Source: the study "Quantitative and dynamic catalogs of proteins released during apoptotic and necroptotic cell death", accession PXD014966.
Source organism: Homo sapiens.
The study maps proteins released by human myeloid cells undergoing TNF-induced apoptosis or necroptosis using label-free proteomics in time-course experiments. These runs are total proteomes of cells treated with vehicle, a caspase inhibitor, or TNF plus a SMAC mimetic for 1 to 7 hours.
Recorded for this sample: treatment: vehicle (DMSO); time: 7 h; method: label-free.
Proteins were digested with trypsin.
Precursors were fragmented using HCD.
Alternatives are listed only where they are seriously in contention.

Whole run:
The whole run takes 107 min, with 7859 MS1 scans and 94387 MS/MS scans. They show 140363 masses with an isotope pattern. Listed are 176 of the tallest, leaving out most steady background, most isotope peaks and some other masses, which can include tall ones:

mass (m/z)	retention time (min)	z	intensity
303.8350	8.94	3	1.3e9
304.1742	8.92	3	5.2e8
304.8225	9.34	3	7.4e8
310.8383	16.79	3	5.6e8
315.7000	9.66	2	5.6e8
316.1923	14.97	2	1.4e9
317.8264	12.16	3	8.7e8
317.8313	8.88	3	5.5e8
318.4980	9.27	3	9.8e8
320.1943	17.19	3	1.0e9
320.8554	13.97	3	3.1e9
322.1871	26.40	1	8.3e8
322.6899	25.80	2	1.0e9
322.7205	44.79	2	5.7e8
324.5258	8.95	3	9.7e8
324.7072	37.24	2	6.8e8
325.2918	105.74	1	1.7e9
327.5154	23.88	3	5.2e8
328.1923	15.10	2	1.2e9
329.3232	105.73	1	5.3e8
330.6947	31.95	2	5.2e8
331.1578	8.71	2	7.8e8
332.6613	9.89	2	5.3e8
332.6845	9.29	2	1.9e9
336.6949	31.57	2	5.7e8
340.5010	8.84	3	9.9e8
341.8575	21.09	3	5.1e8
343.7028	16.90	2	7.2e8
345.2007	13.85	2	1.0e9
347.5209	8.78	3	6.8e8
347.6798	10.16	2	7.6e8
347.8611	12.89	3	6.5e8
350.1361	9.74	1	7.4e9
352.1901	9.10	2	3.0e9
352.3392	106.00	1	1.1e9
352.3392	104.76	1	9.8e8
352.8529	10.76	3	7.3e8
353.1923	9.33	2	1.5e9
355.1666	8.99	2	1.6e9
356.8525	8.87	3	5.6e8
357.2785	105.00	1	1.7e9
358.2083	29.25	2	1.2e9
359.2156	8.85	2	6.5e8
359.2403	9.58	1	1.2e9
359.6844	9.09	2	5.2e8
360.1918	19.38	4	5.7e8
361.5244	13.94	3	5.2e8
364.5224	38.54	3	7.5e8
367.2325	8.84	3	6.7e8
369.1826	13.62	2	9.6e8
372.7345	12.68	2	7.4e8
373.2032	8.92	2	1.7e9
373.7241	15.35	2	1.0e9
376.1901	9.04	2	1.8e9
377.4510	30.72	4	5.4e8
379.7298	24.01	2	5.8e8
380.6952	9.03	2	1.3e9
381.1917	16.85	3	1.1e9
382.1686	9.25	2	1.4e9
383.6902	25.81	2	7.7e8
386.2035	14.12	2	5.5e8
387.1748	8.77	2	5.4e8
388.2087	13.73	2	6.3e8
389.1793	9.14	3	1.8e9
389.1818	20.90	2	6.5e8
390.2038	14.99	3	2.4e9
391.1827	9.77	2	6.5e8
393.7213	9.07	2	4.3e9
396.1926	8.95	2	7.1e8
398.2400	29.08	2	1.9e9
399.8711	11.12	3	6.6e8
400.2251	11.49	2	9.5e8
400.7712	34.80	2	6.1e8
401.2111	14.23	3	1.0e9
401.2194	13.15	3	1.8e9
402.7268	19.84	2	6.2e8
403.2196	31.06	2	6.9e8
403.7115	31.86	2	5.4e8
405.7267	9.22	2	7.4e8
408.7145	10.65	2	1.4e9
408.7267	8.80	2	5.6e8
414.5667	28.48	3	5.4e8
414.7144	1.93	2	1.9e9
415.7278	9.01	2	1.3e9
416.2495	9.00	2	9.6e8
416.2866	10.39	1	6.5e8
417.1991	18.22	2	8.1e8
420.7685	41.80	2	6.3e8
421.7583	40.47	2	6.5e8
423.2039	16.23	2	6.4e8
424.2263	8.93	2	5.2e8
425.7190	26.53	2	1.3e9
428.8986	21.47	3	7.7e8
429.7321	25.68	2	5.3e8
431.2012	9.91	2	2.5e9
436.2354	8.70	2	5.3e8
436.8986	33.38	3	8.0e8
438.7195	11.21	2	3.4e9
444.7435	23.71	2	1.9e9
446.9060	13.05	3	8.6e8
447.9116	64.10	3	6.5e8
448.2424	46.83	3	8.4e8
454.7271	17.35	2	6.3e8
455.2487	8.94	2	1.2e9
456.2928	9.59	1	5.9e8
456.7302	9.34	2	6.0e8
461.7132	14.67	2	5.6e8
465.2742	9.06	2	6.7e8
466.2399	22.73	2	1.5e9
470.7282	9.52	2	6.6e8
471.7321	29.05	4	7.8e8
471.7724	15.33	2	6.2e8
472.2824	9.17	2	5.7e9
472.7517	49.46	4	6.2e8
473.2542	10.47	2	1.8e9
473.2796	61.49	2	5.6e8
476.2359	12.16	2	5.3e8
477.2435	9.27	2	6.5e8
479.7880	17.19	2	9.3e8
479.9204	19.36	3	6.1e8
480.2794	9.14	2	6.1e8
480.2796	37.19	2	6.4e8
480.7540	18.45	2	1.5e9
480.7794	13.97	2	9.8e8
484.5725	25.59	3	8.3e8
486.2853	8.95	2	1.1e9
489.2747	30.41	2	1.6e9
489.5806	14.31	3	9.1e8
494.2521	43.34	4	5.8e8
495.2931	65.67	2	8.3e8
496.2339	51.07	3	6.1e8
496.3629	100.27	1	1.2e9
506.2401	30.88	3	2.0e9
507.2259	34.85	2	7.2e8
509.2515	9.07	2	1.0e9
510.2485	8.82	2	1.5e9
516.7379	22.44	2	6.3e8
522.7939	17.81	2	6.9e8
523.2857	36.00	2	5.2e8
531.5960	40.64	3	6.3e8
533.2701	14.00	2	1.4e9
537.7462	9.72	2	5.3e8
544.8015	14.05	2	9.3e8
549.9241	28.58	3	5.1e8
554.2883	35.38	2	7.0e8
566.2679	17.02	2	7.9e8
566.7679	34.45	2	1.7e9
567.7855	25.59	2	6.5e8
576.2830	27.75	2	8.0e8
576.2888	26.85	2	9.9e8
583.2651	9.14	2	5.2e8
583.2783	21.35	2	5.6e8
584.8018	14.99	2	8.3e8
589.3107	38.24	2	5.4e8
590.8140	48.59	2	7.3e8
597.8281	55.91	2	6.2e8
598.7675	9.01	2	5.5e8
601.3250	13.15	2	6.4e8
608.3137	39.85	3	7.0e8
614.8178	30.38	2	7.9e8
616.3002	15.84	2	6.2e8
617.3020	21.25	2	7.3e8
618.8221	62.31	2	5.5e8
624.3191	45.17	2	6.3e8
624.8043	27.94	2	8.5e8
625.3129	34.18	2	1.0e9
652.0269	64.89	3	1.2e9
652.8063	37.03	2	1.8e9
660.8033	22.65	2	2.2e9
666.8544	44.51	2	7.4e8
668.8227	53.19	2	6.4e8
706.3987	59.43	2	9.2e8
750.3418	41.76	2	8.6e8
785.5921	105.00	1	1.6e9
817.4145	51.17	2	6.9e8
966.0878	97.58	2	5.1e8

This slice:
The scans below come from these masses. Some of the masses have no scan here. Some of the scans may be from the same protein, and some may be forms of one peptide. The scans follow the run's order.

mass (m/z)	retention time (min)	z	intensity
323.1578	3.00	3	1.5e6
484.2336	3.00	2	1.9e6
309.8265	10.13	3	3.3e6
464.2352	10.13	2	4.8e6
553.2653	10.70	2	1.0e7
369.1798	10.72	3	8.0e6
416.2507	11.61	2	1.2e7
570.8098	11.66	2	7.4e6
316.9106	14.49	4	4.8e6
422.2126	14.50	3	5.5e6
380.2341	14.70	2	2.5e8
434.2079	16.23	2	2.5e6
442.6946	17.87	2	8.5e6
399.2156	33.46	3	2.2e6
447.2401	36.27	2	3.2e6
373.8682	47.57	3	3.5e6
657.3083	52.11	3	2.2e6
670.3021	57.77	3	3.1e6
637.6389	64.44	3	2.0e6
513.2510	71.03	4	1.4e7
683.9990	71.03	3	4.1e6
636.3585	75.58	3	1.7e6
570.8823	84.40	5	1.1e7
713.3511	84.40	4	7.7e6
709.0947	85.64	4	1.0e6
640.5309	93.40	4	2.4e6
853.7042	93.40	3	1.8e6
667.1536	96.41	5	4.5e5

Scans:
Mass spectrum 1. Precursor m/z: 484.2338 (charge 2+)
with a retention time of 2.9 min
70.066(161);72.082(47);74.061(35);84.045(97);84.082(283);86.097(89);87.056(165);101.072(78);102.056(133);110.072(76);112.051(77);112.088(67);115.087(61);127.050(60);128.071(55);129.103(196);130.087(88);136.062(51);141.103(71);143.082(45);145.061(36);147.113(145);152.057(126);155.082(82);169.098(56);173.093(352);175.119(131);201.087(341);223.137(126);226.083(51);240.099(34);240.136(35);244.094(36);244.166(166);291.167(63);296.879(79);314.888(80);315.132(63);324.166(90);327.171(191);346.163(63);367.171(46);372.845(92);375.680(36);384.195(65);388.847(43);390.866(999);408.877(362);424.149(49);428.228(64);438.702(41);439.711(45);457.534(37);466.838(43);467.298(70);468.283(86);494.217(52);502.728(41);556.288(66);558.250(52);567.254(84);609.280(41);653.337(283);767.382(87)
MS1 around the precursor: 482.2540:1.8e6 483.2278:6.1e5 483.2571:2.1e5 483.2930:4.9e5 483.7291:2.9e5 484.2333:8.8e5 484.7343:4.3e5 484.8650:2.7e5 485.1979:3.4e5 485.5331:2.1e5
Ion assignments: 70.066 is P immonium, 84.045 is E-H2O immonium, 84.082 is K-NH3 immonium, 87.056 is N immonium, 102.056 is E immonium, 110.072 is H immonium, 129.103 is y1-H2O, 130.087 is y1-NH3, 147.113 is y1, 173.093 is a2, 201.087 is b2, 291.167 is y3, 315.132 is b3, 327.171 is y7++, 375.680 is y8-NH3++, 384.195 is y8++, 428.228 is y4, 439.711 is y9-H2O++, 556.288 is y6, 653.337 is y7, 767.382 is y8
ID: AENPAGHGSK [secure, 99%]
Source protein: Polymerase delta-interacting protein 2 (POLDIP2, Q9Y2S7)

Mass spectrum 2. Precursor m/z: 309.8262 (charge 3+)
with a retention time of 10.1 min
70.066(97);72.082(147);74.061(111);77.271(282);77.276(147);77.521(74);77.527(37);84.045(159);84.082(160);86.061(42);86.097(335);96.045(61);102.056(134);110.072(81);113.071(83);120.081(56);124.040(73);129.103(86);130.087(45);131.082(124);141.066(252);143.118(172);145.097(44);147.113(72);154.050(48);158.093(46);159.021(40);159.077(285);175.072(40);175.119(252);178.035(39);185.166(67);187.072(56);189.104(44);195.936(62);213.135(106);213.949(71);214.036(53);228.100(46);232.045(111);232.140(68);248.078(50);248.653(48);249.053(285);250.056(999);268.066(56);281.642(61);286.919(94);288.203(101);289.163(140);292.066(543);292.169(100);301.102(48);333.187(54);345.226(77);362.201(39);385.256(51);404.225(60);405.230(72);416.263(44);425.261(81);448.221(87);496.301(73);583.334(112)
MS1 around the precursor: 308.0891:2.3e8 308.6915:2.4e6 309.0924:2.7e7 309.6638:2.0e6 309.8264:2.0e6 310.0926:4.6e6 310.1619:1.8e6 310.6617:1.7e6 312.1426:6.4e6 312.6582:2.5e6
Ion assignments: 74.061 is T immonium, 84.045 is E-H2O immonium, 86.097 is L/I immonium, 102.056 is E immonium, 110.072 is H immonium, 158.093 is y1-NH3, 159.077 is a2, 175.119 is y1, 187.072 is b2, 213.135 is y3++, 248.653 is y4++, 288.203 is y2, 292.169 is y5++, 362.201 is y7-H2O++, 425.261 is y3, 496.301 is y4, 583.334 is y5
ID: GEGTSAHLR [secure, 99%]
Source protein: ADP-ribosyl cyclase/cyclic ADP-ribose hydrolase 2 (BST1, Q10588)

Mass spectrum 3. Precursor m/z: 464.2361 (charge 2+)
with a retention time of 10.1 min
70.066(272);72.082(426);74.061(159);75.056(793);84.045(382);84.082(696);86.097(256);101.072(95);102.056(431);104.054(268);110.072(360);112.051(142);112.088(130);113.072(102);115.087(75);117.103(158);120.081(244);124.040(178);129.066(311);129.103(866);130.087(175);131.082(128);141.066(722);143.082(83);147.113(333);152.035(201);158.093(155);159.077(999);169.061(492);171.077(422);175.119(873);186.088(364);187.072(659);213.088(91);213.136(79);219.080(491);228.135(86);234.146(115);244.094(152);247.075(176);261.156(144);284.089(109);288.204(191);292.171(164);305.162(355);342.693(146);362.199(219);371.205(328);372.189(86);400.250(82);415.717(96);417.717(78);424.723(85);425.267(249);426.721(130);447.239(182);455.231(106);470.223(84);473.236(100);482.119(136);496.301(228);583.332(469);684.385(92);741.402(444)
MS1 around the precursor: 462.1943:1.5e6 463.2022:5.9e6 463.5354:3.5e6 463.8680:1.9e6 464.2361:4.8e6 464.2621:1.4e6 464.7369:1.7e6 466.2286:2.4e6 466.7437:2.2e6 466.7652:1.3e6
The same neutral mass as scan 2, in a different charge state and at about the same time. Recurring here: scan 2's b2, y1, y2, y3, y4, y5 and y5++.
Ion assignments: 74.061 is T immonium, 84.045 is E-H2O immonium, 86.097 is L/I immonium, 102.056 is E immonium, 110.072 is H immonium, 112.088 is R-NH3 immonium, 158.093 is y1-NH3, 159.077 is a2, 169.061 is b2-H2O, 175.119 is y1, 187.072 is b2, 244.094 is b3, 288.204 is y2, 292.171 is y5++, 342.693 is y6++, 362.199 is y7-H2O++, 371.205 is y7++, 425.267 is y3, 426.721 is y8-H2O++, 455.231 is precursor-H2O++, 496.301 is y4, 583.332 is y5, 684.385 is y6, 741.402 is y7
ID: GEGTSAHLR [secure, 99%]
Source protein: ADP-ribosyl cyclase/cyclic ADP-ribose hydrolase 2 (BST1, Q10588)

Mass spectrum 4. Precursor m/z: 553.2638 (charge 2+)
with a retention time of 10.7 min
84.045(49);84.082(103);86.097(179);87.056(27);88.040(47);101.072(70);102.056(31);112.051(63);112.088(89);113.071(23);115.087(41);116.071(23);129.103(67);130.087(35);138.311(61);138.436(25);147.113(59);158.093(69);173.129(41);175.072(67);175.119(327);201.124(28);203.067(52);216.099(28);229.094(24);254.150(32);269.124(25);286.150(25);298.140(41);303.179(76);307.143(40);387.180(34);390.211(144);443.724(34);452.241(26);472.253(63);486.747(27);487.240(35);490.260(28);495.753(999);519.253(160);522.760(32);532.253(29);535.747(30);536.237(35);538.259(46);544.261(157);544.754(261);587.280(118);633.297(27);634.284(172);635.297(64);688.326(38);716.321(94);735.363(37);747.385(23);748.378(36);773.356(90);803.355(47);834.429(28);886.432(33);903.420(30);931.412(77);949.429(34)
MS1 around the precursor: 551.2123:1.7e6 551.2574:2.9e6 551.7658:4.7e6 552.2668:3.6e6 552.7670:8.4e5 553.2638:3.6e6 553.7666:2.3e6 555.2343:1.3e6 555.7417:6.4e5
Ion assignments: 84.045 is E-H2O immonium, 86.097 is L/I immonium, 88.040 is a1, 101.072 is Q immonium, 102.056 is E immonium, 112.088 is R-NH3 immonium, 158.093 is y1-NH3, 173.129 is int(SL-CO), 175.072 is a2, 175.119 is y1, 201.124 is int(SL), 203.067 is b2, 216.099 is int(SQ), 286.150 is y2-NH3, 298.140 is b3-H2O, 303.179 is y2, 387.180 is y6-NH3++, 390.211 is y3, 443.724 is y7-NH3++, 452.241 is y7++, 472.253 is b4, 486.747 is y8-H2O++, 487.240 is y8-NH3++, 495.753 is y8++, 519.253 is y4, 544.261 is precursor-H2O++, 544.754 is precursor-NH3++, 587.280 is b5, 634.284 is y5, 688.326 is a6, 716.321 is b6, 773.356 is y6-NH3, 803.355 is b7, 886.432 is y7-NH3, 903.420 is a8, 931.412 is b8
ID: DSLRDESQR [secure, 99%]
Source protein: Coiled-coil domain-containing protein 43 (CCDC43, Q96MW1)

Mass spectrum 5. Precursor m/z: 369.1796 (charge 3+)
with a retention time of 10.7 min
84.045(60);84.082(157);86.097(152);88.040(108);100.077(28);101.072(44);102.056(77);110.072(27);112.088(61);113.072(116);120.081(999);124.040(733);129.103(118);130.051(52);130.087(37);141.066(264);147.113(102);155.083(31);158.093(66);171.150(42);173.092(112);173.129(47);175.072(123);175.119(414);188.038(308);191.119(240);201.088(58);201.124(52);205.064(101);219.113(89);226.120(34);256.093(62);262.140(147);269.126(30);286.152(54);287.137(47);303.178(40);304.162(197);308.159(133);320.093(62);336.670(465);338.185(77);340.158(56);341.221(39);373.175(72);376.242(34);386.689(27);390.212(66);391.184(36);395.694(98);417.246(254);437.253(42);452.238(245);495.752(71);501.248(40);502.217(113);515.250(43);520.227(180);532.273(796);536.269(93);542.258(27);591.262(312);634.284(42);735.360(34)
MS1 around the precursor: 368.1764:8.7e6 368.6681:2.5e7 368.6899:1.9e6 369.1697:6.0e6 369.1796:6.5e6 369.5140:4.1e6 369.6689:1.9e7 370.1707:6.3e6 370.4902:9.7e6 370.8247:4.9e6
Same neutral mass as scan 4, at another charge and at about the same time. Shared peaks include that scan's y1, y2, y3, y5, y7++ and y8++.
Ion assignments: 84.045 is E-H2O immonium, 86.097 is L/I immonium, 88.040 is a1, 101.072 is Q immonium, 102.056 is E immonium, 112.088 is R-NH3 immonium, 158.093 is y1-NH3, 175.072 is a2, 175.119 is y1, 286.152 is y2-NH3, 303.178 is y2, 386.689 is y6-H2O++, 390.212 is y3, 395.694 is y6++, 452.238 is y7++, 495.752 is y8++, 501.248 is y4-H2O, 634.284 is y5
ID: DSLRDESQR [secure, 99%]
Source protein: Coiled-coil domain-containing protein 43 (CCDC43, Q96MW1)

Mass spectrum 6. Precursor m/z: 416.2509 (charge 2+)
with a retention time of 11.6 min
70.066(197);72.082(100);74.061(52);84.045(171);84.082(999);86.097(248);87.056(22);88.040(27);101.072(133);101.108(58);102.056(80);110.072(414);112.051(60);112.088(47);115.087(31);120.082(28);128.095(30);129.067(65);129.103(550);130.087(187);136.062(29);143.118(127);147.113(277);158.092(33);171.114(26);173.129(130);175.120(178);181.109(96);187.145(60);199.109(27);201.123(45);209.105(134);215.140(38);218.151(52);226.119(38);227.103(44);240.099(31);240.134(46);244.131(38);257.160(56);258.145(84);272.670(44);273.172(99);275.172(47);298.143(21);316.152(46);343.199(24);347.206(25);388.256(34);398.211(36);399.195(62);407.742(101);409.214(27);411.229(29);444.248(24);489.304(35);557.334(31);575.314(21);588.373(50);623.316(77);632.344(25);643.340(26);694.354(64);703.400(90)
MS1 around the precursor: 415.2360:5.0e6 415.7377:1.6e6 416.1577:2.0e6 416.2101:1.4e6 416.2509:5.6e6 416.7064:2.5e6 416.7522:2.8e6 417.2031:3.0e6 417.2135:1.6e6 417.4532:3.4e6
Ion assignments: 72.082 is V immonium, 74.061 is T immonium, 84.045 is Q-NH3 immonium, 84.082 is K-NH3 immonium, 86.097 is L/I immonium, 88.040 is D immonium, 101.072 is Q immonium, 101.108 is a1, 129.103 is y1-H2O, 130.087 is y1-NH3, 147.113 is y1, 226.119 is b2-H2O, 227.103 is b2-NH3, 244.131 is b2, 257.160 is y2-H2O, 258.145 is y2-NH3, 275.172 is y2, 298.143 is int(DVT-H2O), 316.152 is int(DVT), 343.199 is b3, 388.256 is y3, 407.742 is precursor-NH3++, 444.248 is b4, 489.304 is y4, 557.334 is b5, 588.373 is y5, 703.400 is y6
ID: KDVTLQK [secure, 99%]
Source protein: Large ribosomal subunit protein uL22 (RPL17, P18621)

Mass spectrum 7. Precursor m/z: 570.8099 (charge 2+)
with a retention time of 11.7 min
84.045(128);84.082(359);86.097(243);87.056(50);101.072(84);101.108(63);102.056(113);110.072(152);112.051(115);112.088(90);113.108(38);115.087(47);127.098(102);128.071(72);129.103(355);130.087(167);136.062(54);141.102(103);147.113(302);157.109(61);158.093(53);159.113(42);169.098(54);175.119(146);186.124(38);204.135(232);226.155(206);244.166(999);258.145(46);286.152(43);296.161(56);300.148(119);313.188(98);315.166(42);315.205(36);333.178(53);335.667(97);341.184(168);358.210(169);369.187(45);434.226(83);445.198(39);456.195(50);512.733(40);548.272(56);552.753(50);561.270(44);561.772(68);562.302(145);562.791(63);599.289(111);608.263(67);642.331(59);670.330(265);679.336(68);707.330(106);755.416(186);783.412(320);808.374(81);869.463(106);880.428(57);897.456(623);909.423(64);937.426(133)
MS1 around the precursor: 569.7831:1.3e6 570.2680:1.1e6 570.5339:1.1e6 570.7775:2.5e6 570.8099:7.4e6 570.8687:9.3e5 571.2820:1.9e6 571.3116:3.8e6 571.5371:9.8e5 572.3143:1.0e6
Ion assignments: 84.045 is E-H2O immonium, 84.082 is K-NH3 immonium, 86.097 is L/I immonium, 87.056 is N immonium, 101.072 is Q immonium, 101.108 is K immonium, 102.056 is E immonium, 112.088 is R-NH3 immonium, 129.103 is y1-H2O, 130.087 is y1-NH3, 147.113 is y1, 226.155 is y2-H2O, 244.166 is y2, 286.152 is b2, 300.148 is b5++, 313.188 is int(QAI), 335.667 is b6++, 341.184 is y3-NH3, 358.210 is y3, 562.302 is precursor-NH3++, 599.289 is b5, 642.331 is a6, 670.330 is b6, 755.416 is a7, 783.412 is b7, 869.463 is a8, 880.428 is b8-NH3, 897.456 is b8
ID: REANQAINPK [secure, 99%]
Source protein: Probable ATP-dependent RNA helicase DDX5 (DDX5, P17844)

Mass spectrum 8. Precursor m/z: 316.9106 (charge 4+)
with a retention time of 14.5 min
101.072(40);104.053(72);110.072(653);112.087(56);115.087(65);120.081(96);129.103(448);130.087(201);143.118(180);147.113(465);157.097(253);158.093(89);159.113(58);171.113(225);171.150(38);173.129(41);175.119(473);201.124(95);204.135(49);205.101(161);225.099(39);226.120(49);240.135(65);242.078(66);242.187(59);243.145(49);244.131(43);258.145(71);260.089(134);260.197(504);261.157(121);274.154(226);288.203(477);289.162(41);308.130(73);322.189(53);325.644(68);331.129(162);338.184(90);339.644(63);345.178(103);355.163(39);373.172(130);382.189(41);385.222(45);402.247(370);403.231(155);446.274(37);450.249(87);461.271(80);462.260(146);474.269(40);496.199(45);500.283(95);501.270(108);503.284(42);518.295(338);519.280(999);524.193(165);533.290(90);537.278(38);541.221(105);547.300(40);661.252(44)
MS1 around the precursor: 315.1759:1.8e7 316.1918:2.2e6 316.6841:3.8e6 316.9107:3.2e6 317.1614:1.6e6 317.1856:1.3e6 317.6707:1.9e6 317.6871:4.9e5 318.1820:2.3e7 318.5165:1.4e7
Ion assignments: 110.072 is H immonium, 112.087 is R-NH3 immonium, 158.093 is y1-NH3, 175.119 is y1, 288.203 is y2, 322.189 is int(HIA), 331.129 is b5-NH3++, 339.644 is b5++, 385.222 is y3-H2O, 403.231 is y3, 474.269 is y4, 524.193 is b4-NH3, 541.221 is b4, 661.252 is b5-NH3
ID: KC[+57.0215]DHHIADLR [secure, 99%]
Source protein: Growth arrest-specific protein 7 (GAS7, O60861)

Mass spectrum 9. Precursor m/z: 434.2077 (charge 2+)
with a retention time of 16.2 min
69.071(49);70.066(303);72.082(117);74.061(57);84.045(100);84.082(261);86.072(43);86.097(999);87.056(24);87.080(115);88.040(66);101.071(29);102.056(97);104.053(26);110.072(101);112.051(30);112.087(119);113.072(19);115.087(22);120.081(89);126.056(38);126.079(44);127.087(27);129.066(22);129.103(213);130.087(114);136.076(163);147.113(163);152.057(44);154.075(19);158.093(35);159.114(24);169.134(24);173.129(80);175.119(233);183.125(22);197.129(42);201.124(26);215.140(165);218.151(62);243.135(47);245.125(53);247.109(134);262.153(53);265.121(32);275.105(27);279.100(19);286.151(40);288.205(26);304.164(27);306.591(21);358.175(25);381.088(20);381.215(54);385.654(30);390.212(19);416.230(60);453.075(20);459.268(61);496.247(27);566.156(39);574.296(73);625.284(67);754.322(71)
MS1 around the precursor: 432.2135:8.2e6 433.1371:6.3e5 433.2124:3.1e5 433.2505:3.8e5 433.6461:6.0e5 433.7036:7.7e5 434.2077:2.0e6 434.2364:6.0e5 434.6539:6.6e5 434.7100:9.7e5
Ion assignments: 84.045 is E-H2O immonium, 84.082 is K-NH3 immonium, 86.097 is L/I immonium, 88.040 is D immonium, 102.056 is E immonium, 129.103 is y1-H2O, 130.087 is y1-NH3, 136.076 is Y immonium, 147.113 is y1, 201.124 is y2-NH3, 215.140 is a2, 218.151 is y2, 243.135 is b2, 381.215 is y3, 496.247 is y4, 625.284 is y5, 754.322 is y6
ID: IEEDYAK [secure, 99%]
Source protein: Growth arrest-specific protein 7 (GAS7, O60861)

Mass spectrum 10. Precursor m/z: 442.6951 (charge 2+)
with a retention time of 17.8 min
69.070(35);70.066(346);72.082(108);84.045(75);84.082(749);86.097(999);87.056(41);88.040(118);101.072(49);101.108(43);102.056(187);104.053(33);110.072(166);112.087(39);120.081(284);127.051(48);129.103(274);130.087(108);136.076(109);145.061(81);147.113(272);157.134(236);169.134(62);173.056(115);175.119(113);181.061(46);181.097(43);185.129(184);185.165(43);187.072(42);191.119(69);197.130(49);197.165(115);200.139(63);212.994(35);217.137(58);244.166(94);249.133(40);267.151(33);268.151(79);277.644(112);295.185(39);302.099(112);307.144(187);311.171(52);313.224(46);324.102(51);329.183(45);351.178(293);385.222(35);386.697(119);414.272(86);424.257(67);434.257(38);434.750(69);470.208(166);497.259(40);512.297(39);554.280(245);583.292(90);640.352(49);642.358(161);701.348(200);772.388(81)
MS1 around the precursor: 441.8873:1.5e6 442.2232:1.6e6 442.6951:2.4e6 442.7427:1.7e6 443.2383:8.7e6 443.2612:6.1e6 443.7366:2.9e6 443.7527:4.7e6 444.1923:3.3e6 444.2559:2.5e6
Ion assignments: 84.045 is E-H2O immonium, 84.082 is K-NH3 immonium, 86.097 is L/I immonium, 88.040 is a1, 101.108 is K immonium, 102.056 is E immonium, 129.103 is y1-H2O, 130.087 is y1-NH3, 136.076 is Y immonium, 145.061 is a2, 147.113 is y1, 173.056 is b2, 302.099 is b3, 307.144 is y2, 470.208 is y3, 583.292 is y4
ID: DGEIYC[+57.0215]K [probable, 95%]
Source protein: Cysteine and glycine-rich protein 1 (CSRP1, P21291) (or a close relative)
Probably mixed in: IAFGGHQR (2+, m/z 443.24): 175.119 is y1, 185.129 is b2, 497.259 is y4, 554.280 is y5, 701.348 is y6, 772.388 is y7

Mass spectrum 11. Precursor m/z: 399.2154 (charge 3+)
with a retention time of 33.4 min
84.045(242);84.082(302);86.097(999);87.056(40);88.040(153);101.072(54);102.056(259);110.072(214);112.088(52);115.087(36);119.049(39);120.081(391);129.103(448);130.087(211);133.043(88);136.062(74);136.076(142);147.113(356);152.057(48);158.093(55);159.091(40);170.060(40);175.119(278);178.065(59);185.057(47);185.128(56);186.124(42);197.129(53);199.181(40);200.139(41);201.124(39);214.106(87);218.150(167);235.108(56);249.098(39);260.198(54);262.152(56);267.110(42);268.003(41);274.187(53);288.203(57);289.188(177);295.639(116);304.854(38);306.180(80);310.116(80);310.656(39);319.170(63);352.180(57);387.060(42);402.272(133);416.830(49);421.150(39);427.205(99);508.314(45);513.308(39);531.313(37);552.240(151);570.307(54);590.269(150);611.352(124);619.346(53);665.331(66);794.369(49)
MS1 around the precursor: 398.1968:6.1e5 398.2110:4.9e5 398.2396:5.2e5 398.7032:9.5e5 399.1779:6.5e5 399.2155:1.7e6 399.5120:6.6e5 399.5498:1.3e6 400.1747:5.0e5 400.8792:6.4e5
Ion assignments: 84.045 is E-H2O immonium, 84.082 is K-NH3 immonium, 86.097 is L/I immonium, 88.040 is D immonium, 102.056 is E immonium, 110.072 is H immonium, 129.103 is y1-H2O, 130.087 is y1-NH3, 147.113 is y1, 200.139 is y2-H2O, 201.124 is y2-NH3, 218.150 is y2, 289.188 is y3, 310.116 is int(HGD), 402.272 is y4, 513.308 is y5-H2O, 531.313 is y5, 552.240 is b5, 665.331 is b6, 794.369 is b7
ID: IEHGDLELAAK [secure, 99%]
Source protein: MICOS complex subunit MIC60 (IMMT, Q16891)

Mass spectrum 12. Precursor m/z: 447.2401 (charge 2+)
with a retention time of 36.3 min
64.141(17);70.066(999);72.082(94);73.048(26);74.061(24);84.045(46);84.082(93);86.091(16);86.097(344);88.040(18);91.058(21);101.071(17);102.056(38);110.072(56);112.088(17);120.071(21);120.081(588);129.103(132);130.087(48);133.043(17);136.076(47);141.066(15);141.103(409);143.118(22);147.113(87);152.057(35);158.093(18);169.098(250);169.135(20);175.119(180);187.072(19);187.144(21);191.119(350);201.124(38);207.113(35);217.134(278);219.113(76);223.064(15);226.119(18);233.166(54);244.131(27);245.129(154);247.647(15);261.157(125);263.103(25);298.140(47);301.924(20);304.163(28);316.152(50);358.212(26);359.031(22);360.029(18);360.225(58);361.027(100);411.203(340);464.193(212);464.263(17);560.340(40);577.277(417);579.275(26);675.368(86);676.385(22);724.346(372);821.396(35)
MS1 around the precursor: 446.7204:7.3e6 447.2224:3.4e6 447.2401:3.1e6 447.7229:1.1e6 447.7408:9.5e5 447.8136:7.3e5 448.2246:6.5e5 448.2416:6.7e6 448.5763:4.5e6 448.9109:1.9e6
Ion assignments: 72.082 is V immonium, 84.082 is K-NH3 immonium, 86.097 is L/I immonium, 88.040 is D immonium, 120.081 is F immonium, 129.103 is y1-H2O, 130.087 is y1-NH3, 147.113 is y1, 191.119 is a2, 219.113 is b2, 244.131 is y2-NH3, 261.157 is y2, 298.140 is int(DSI-H2O), 316.152 is int(DSI), 360.225 is y3, 560.340 is y5, 675.368 is y6
ID: AFDSIVNK [secure, 99%]
Source protein: Dedicator of cytokinesis protein 8 (DOCK8, Q8NF50)
Probably mixed in: APFLC[+57.0215]ER (2+, m/z 446.72): 169.098 is b2, 175.119 is y1, 304.163 is y2, 464.193 is y3, 577.277 is y4, 724.346 is y5, 821.396 is y6

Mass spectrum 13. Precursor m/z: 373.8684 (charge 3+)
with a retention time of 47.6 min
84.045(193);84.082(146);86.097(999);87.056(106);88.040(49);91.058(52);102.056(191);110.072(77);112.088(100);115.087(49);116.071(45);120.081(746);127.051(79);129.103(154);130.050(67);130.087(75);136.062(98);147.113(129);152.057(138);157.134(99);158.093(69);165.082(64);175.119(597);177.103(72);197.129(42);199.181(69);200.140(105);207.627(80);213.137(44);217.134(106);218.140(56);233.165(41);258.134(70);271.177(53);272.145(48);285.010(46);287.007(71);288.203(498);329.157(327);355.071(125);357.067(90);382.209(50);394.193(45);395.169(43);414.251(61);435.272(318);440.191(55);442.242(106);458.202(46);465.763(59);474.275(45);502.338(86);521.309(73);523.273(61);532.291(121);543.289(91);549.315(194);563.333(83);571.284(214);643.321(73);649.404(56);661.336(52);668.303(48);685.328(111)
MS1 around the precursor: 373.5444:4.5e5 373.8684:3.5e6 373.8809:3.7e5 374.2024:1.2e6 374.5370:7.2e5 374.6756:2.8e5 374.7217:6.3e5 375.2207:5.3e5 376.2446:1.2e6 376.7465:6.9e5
Ion assignments: 84.045 is E-H2O immonium, 86.097 is L/I immonium, 87.056 is N immonium, 88.040 is D immonium, 102.056 is E immonium, 112.088 is R-NH3 immonium, 120.081 is F immonium, 158.093 is y1-NH3, 165.082 is b3++, 175.119 is y1, 218.140 is y3++, 271.177 is y2-NH3, 288.203 is y2, 329.157 is b3, 435.272 is y3, 442.242 is b4, 465.763 is y7-NH3++, 474.275 is y7++, 523.273 is y8-NH3++, 532.291 is y4-NH3, 543.289 is a5, 549.315 is y4, 571.284 is b5, 661.336 is y5-NH3, 668.303 is b6-NH3, 685.328 is b6
ID: GDRLENFLR [secure, 99%]
Source protein: Chondroitin sulfate synthase 1 (CHSY1, Q86X52)

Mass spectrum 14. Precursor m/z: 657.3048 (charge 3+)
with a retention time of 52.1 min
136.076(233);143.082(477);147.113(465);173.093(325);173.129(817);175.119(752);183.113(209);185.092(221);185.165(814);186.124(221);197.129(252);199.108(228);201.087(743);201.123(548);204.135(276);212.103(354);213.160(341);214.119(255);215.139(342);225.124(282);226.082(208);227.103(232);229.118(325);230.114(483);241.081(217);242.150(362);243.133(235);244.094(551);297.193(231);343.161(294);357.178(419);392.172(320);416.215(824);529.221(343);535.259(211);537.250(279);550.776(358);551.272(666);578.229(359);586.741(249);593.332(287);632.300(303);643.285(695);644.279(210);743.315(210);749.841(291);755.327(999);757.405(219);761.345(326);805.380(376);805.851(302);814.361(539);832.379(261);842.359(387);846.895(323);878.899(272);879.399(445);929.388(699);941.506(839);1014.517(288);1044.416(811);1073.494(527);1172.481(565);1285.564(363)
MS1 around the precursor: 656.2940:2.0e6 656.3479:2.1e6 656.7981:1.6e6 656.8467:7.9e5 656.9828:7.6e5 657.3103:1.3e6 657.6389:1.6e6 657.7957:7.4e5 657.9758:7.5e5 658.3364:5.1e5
Ion assignments: 143.082 is b2, 175.119 is y1, 212.103 is b3-H2O, 230.114 is b3, 343.161 is int(ENV), 357.178 is int(IEN), 392.172 is y3, 578.229 is y10-NH3++, 586.741 is y10++, 643.285 is y11++, 749.841 is y13++, 755.327 is y6, 805.851 is y14-NH3++, 814.361 is y14++, 842.359 is y7, 929.388 is y8, 1044.416 is y9, 1172.481 is y10, 1285.564 is y11
ID: AASIENVLQDSSPEHC[+57.0215]GR [secure, 99%]
Source protein: E3 ubiquitin-protein ligase MGRN1 (MGRN1, O60291)

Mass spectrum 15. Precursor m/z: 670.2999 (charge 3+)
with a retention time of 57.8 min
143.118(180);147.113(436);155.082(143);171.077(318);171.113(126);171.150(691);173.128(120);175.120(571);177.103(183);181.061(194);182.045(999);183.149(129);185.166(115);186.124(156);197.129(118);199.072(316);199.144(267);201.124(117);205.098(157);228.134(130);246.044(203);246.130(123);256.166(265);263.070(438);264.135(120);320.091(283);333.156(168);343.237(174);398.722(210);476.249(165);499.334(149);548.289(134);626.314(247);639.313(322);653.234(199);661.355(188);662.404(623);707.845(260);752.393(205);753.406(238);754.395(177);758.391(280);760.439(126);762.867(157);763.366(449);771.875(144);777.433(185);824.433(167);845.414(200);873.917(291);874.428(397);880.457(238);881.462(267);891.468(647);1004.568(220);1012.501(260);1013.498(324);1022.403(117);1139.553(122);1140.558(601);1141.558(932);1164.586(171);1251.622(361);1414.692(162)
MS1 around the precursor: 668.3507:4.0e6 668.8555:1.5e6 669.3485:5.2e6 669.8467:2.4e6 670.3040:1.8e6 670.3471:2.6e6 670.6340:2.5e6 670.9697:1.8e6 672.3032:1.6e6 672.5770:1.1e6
Ion assignments: 147.113 is y1, 199.072 is b2-CH4SO, 263.070 is b2, 320.091 is b3, 333.156 is int(GFQ), 343.237 is y3, 499.334 is y4, 626.314 is y10++, 662.404 is y5, 707.845 is y11++, 762.867 is y12-H2O++, 763.366 is y12-NH3++, 771.875 is y12++, 777.433 is y6, 845.414 is y13++, 873.917 is y14++, 874.428 is y7-NH3, 891.468 is y7, 1004.568 is y8, 1164.586 is y9, 1251.622 is y10, 1414.692 is y11
ID: DM[+15.9949]GFQYSC[+57.0215]INDYRPVK [secure, 99%]
Source protein: ADP-ribosyl cyclase/cyclic ADP-ribose hydrolase 2 (BST1, Q10588)
Probably mixed in: VVGAMQLYSVDR (2+, m/z 669.35): 175.120 is y1, 199.144 is b2, 256.166 is b3, 476.249 is y4, 639.313 is y5, 752.393 is y6, 880.457 is y7, 1139.553 is y10

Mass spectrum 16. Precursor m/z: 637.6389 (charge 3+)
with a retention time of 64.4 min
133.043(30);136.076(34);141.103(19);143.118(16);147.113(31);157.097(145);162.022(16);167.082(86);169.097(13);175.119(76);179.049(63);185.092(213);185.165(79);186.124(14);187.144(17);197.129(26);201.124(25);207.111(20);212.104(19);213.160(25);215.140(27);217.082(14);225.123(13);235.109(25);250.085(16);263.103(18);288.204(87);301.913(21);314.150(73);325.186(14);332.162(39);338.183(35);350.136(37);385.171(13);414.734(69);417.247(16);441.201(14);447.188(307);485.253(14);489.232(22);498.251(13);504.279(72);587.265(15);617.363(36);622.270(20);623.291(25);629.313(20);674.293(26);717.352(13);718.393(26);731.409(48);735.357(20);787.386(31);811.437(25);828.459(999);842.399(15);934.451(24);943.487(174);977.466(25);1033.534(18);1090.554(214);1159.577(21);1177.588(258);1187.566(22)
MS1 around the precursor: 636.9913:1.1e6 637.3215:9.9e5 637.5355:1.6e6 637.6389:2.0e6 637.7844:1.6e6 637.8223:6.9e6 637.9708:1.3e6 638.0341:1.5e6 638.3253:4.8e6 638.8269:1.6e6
Ion assignments: 133.043 is C(cam) immonium, 179.049 is y1, 250.085 is y2, 489.232 is b11++, 587.265 is y5, 622.270 is b7, 674.293 is y6, 717.352 is b8-H2O, 735.357 is b8, 787.386 is y7, 934.451 is y8, 977.466 is b11
ID: GAHNGQGLGNAFLSHISAC[+57.0215] [probable, 90%]
Source protein: Obg-like ATPase 1 (OLA1, Q9NTK5)

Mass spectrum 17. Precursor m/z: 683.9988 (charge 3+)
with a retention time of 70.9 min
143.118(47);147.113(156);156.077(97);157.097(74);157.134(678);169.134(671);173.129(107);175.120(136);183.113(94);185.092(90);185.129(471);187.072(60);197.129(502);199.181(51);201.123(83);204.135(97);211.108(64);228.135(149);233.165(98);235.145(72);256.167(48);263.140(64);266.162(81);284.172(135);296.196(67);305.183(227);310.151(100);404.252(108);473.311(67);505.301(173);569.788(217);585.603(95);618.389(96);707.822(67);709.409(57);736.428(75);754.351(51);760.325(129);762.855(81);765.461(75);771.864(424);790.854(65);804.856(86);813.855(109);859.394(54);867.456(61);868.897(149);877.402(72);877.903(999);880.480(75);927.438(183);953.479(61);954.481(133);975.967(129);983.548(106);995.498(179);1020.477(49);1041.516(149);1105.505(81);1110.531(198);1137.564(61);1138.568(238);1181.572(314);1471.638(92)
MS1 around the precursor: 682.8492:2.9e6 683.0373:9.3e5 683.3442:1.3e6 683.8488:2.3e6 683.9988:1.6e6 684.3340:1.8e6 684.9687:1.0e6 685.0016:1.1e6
Ion assignments: 147.113 is y1, 169.134 is a2, 197.129 is b2, 266.162 is y2-H2O, 284.172 is y2, 296.196 is b3, 585.603 is y13+++, 760.325 is int(PDERFD), 762.855 is y11-H2O++, 771.864 is y11++, 868.897 is y13-H2O++, 877.903 is y13++, 927.438 is y14++, 975.967 is y15++
ID: VPVPDERFDFLC[+57.0215]QYHK [probable, 90%]
Source protein: Obg-like ATPase 1 (OLA1, Q9NTK5)

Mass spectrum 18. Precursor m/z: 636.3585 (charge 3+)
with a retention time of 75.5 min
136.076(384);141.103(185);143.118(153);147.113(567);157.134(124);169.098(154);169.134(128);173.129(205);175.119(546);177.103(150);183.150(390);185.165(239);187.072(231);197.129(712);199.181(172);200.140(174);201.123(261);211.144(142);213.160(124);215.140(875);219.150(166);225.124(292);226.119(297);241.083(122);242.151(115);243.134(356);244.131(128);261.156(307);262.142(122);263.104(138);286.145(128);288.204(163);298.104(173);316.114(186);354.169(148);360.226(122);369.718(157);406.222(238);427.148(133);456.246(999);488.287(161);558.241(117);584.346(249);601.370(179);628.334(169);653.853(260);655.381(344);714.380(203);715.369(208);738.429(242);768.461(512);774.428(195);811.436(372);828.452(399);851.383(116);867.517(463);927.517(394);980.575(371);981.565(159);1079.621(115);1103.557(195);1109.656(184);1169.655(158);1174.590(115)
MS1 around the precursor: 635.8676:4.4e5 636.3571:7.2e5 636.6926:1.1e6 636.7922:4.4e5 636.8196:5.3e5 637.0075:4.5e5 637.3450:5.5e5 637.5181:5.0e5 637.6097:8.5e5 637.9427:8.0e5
Ion assignments: 141.103 is b3-H2O++, 147.113 is y1, 169.098 is b2-NH3, 244.131 is y2-NH3, 261.156 is y2, 360.226 is y3, 369.718 is y6++, 488.287 is y4, 584.346 is y5-NH3, 601.370 is y5, 628.334 is b6, 653.853 is b12++, 715.369 is b7, 738.429 is y6, 774.428 is b14++, 828.452 is b8, 927.517 is b9, 1079.621 is y9, 1169.655 is b11
ID: KGLDVDSLVIEHIQVNK [secure, 99%]
Source protein: Large ribosomal subunit protein uL22 (RPL17, P18621)

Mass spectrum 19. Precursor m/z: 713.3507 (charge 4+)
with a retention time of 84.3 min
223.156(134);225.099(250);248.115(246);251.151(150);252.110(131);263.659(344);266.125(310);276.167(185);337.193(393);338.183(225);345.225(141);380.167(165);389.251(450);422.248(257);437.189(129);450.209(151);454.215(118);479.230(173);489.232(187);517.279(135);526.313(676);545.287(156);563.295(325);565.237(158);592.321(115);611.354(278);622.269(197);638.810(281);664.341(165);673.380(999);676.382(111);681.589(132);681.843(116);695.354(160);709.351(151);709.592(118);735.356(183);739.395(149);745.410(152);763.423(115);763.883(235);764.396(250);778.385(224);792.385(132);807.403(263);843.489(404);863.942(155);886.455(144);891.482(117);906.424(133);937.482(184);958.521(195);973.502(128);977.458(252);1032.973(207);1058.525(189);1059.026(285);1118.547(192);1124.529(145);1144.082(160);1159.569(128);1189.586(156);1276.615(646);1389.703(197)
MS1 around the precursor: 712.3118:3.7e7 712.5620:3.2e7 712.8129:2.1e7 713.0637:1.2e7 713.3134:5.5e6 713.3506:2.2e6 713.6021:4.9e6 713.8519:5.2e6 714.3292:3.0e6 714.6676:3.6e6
Relative to scan 16, this peptide measures about 939.48 Da heavier. The peaks in common include that scan's b7, b8, b11 and b11++. Shifted by that mass: that scan's y1 to 1118.547 (y9 here), y2 to 1189.586 (y10 here).
Ion assignments: 223.156 is int(HI-CO), 225.099 is int(SH), 248.115 is b3-H2O, 251.151 is int(HI), 252.110 is int(HN), 263.659 is y4++, 266.125 is b3, 276.167 is y2, 337.193 is y5++, 338.183 is int(LSH), 380.167 is b4, 389.251 is y3, 422.248 is y7++, 437.189 is b5, 489.232 is b11++, 526.313 is y4, 622.269 is b7, 638.810 is y11++, 673.380 is y5, 695.354 is y12++, 735.356 is b8, 763.883 is y13++, 792.385 is b9, 807.403 is y14++, 843.489 is y7, 863.942 is y15++, 906.424 is b10, 937.482 is y16++, 958.521 is y8, 977.458 is b11, 1032.973 is b21++, 1058.525 is y19++, 1059.026 is y19++ iso1, 1118.547 is y9, 1124.529 is b12, 1189.586 is y10, 1276.615 is y11, 1389.703 is y12
ID: GAHNGQGLGNAFLSHISAC[+57.0215]DGIFHLTR [secure, 99%]
Source protein: Obg-like ATPase 1 (OLA1, Q9NTK5)

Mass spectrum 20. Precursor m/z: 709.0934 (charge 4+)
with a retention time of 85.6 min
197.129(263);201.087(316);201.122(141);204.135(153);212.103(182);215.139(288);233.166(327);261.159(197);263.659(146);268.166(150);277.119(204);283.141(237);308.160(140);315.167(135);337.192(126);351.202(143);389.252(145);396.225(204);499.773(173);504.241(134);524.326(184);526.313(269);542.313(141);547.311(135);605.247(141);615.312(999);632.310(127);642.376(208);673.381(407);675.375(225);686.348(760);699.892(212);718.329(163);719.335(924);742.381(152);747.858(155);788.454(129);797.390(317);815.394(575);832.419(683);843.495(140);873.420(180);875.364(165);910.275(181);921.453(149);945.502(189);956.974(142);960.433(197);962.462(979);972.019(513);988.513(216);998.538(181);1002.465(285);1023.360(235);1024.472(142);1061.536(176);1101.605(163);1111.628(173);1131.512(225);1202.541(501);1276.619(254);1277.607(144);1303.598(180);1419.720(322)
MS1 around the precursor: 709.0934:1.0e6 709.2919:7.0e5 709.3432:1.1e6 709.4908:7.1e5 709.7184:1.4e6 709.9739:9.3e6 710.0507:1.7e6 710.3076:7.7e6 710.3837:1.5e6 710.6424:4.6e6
Ion assignments: 263.659 is y4++, 337.192 is y5++, 389.252 is y3, 526.313 is y4, 605.247 is b7, 673.381 is y5, 686.348 is y12-H2O++, 718.329 is b8, 843.495 is y7, 960.433 is b11, 1024.472 is b21++, 1276.619 is y11
ID: GAHN[-17.0265]GQGLGNAFLSHISAC[+57.0215]DGIFHLTR [outside chance, 20%]; alternatively GAHNGQ[-17.0265]GLGNAFLSHISAC[+57.0215]DGIFHLTR [outside chance, 15%]
Too few site-determining ions to place the modification firmly.
Source protein: Obg-like ATPase 1 (OLA1, Q9NTK5), if the peptide is right

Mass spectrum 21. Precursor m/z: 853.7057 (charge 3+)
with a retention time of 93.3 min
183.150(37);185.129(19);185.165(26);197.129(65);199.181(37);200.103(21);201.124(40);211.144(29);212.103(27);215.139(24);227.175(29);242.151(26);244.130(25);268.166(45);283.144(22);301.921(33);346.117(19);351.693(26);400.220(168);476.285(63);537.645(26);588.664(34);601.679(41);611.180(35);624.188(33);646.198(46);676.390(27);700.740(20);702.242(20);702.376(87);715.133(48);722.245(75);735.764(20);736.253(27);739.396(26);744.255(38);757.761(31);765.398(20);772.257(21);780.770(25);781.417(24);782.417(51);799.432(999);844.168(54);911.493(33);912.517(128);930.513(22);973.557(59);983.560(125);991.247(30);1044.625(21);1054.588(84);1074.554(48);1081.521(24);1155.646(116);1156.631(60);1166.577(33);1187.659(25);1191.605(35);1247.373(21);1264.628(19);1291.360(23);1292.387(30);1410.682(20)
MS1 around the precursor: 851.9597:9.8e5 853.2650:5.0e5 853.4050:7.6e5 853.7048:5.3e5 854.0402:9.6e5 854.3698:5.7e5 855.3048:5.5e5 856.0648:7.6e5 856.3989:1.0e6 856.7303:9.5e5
Ion assignments: 183.150 is int(IP-CO), 185.129 is int(AL), 197.129 is int(LT-H2O), 200.103 is int(QA), 201.124 is int(SL), 211.144 is int(IP), 215.139 is int(LT), 244.130 is int(TAA), 346.117 is b3, 351.693 is y6++, 400.220 is y7++, 476.285 is y4, 702.376 is y6, 715.133 is b6, 781.417 is y7-H2O, 782.417 is y7-NH3, 799.432 is y7, 844.168 is b7, 912.517 is y8, 983.560 is y9, 991.247 is b8, 1054.588 is y10, 1155.646 is y11
ID: ANC[+57.0215]SDNEFTQALTAAIPPESLTR with an iron(III) ion in place of three protons (+52.911 Da) (unlocalised) [probable, 90%]
Source protein: MICOS complex subunit MIC60 (IMMT, Q16891)

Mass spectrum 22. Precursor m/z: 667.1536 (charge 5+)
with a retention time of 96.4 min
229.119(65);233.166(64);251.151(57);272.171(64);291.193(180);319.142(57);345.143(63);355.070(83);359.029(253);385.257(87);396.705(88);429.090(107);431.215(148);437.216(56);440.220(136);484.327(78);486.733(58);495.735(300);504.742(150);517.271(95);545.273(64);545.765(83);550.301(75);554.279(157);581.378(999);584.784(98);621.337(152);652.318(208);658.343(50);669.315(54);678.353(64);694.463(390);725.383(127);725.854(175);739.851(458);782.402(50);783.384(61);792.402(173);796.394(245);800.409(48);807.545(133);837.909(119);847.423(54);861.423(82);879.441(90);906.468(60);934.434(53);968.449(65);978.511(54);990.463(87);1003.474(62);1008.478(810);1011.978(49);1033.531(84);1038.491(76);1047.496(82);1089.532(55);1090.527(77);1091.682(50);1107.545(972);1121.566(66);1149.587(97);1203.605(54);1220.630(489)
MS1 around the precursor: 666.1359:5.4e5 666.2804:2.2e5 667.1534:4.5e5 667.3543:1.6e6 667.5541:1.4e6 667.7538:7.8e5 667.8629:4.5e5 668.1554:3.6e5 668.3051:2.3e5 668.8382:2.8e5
Ion assignments: 272.171 is y2, 291.193 is y5++, 319.142 is int(FGN), 345.143 is int(TQD), 385.257 is y3, 484.327 is y4, 581.378 is y5, 584.784 is b12++, 694.463 is y6, 739.851 is b14++, 782.402 is b8-H2O, 783.384 is b8-NH3, 796.394 is b15++, 800.409 is b8, 807.545 is y7, 837.909 is b16-H2O++, 968.449 is b18++, 1003.474 is b19-NH3++, 1011.978 is b19++, 1038.491 is b20-H2O++, 1047.496 is b20++, 1091.682 is y10
ID: AALQHAHAHSSGYFITQDSAFGNLILPVLPR [probable, 90%]
Source protein: SOSS complex subunit C (INIP, Q9NRY2)

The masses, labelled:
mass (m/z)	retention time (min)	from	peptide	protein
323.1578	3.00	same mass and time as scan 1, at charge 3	AENPAGHGSK	POLDIP2
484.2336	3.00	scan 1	AENPAGHGSK	POLDIP2
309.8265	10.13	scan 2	GEGTSAHLR	BST1
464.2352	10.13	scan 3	GEGTSAHLR	BST1
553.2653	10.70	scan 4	DSLRDESQR	CCDC43
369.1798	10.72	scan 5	DSLRDESQR	CCDC43
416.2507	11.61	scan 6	KDVTLQK	RPL17
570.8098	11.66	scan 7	REANQAINPK	DDX5
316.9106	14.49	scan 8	KC[+57.0215]DHHIADLR	GAS7
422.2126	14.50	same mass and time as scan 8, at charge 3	KC[+57.0215]DHHIADLR	GAS7
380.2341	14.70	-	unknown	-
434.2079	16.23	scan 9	IEEDYAK	GAS7
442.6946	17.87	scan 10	DGEIYC[+57.0215]K	CSRP1 (or a close relative)
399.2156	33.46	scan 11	IEHGDLELAAK	IMMT
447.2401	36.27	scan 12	AFDSIVNK	DOCK8
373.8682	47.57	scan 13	GDRLENFLR	CHSY1
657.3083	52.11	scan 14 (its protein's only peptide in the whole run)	AASIENVLQDSSPEHC[+57.0215]GR	MGRN1 (rests on one peptide)
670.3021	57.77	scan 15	DM[+15.9949]GFQYSC[+57.0215]INDYRPVK	BST1
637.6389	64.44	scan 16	GAHNGQGLGNAFLSHISAC[+57.0215]	OLA1
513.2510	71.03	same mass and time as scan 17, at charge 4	VPVPDERFDFLC[+57.0215]QYHK	OLA1
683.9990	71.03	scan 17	VPVPDERFDFLC[+57.0215]QYHK	OLA1
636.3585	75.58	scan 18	KGLDVDSLVIEHIQVNK	RPL17
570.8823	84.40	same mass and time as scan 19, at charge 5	GAHNGQGLGNAFLSHISAC[+57.0215]DGIFHLTR	OLA1
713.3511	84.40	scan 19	GAHNGQGLGNAFLSHISAC[+57.0215]DGIFHLTR	OLA1
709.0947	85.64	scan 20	GAHN[-17.0265]GQGLGNAFLSHISAC[+57.0215]DGIFHLTR (only a guess)	OLA1, if the peptide is right
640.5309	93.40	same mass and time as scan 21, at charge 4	ANC[+57.0215]SDNEFTQALTAAIPPESLTR plus an iron(III) ion in place of three protons (+52.911 Da), site not determined	IMMT
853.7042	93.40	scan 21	ANC[+57.0215]SDNEFTQALTAAIPPESLTR and an iron(III) ion in place of three protons (+52.911 Da), position not fixed by the fragments	IMMT
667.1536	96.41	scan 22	AALQHAHAHSSGYFITQDSAFGNLILPVLPR	INIP

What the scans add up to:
- Scans 2, 3 and 15: 2 peptides of ADP-ribosyl cyclase/cyclic ADP-ribose hydrolase 2 (BST1, Q10588). These scans cover residues 36-44 and 252-267 of its 318 residues.
- Scans 6 and 18: 2 peptides of Large ribosomal subunit protein uL22 (RPL17, P18621). These scans cover residues 49-55 and 105-121 of its 184 residues.
- Scans 8 and 9: 2 peptides of Growth arrest-specific protein 7 (GAS7, O60861). These scans cover residues 247-253 and 317-326 of its 476 residues.
- Scans 11 and 21: 2 peptides of MICOS complex subunit MIC60 (IMMT, Q16891). These scans cover residues 601-623 and 698-708 of its 758 residues.
- Scans 16, 17 and 19: 3 peptides of Obg-like ATPase 1 (OLA1, Q9NTK5). These scans cover residues 64-79 and 99-125 of its 396 residues. Scan 20 may belong here too.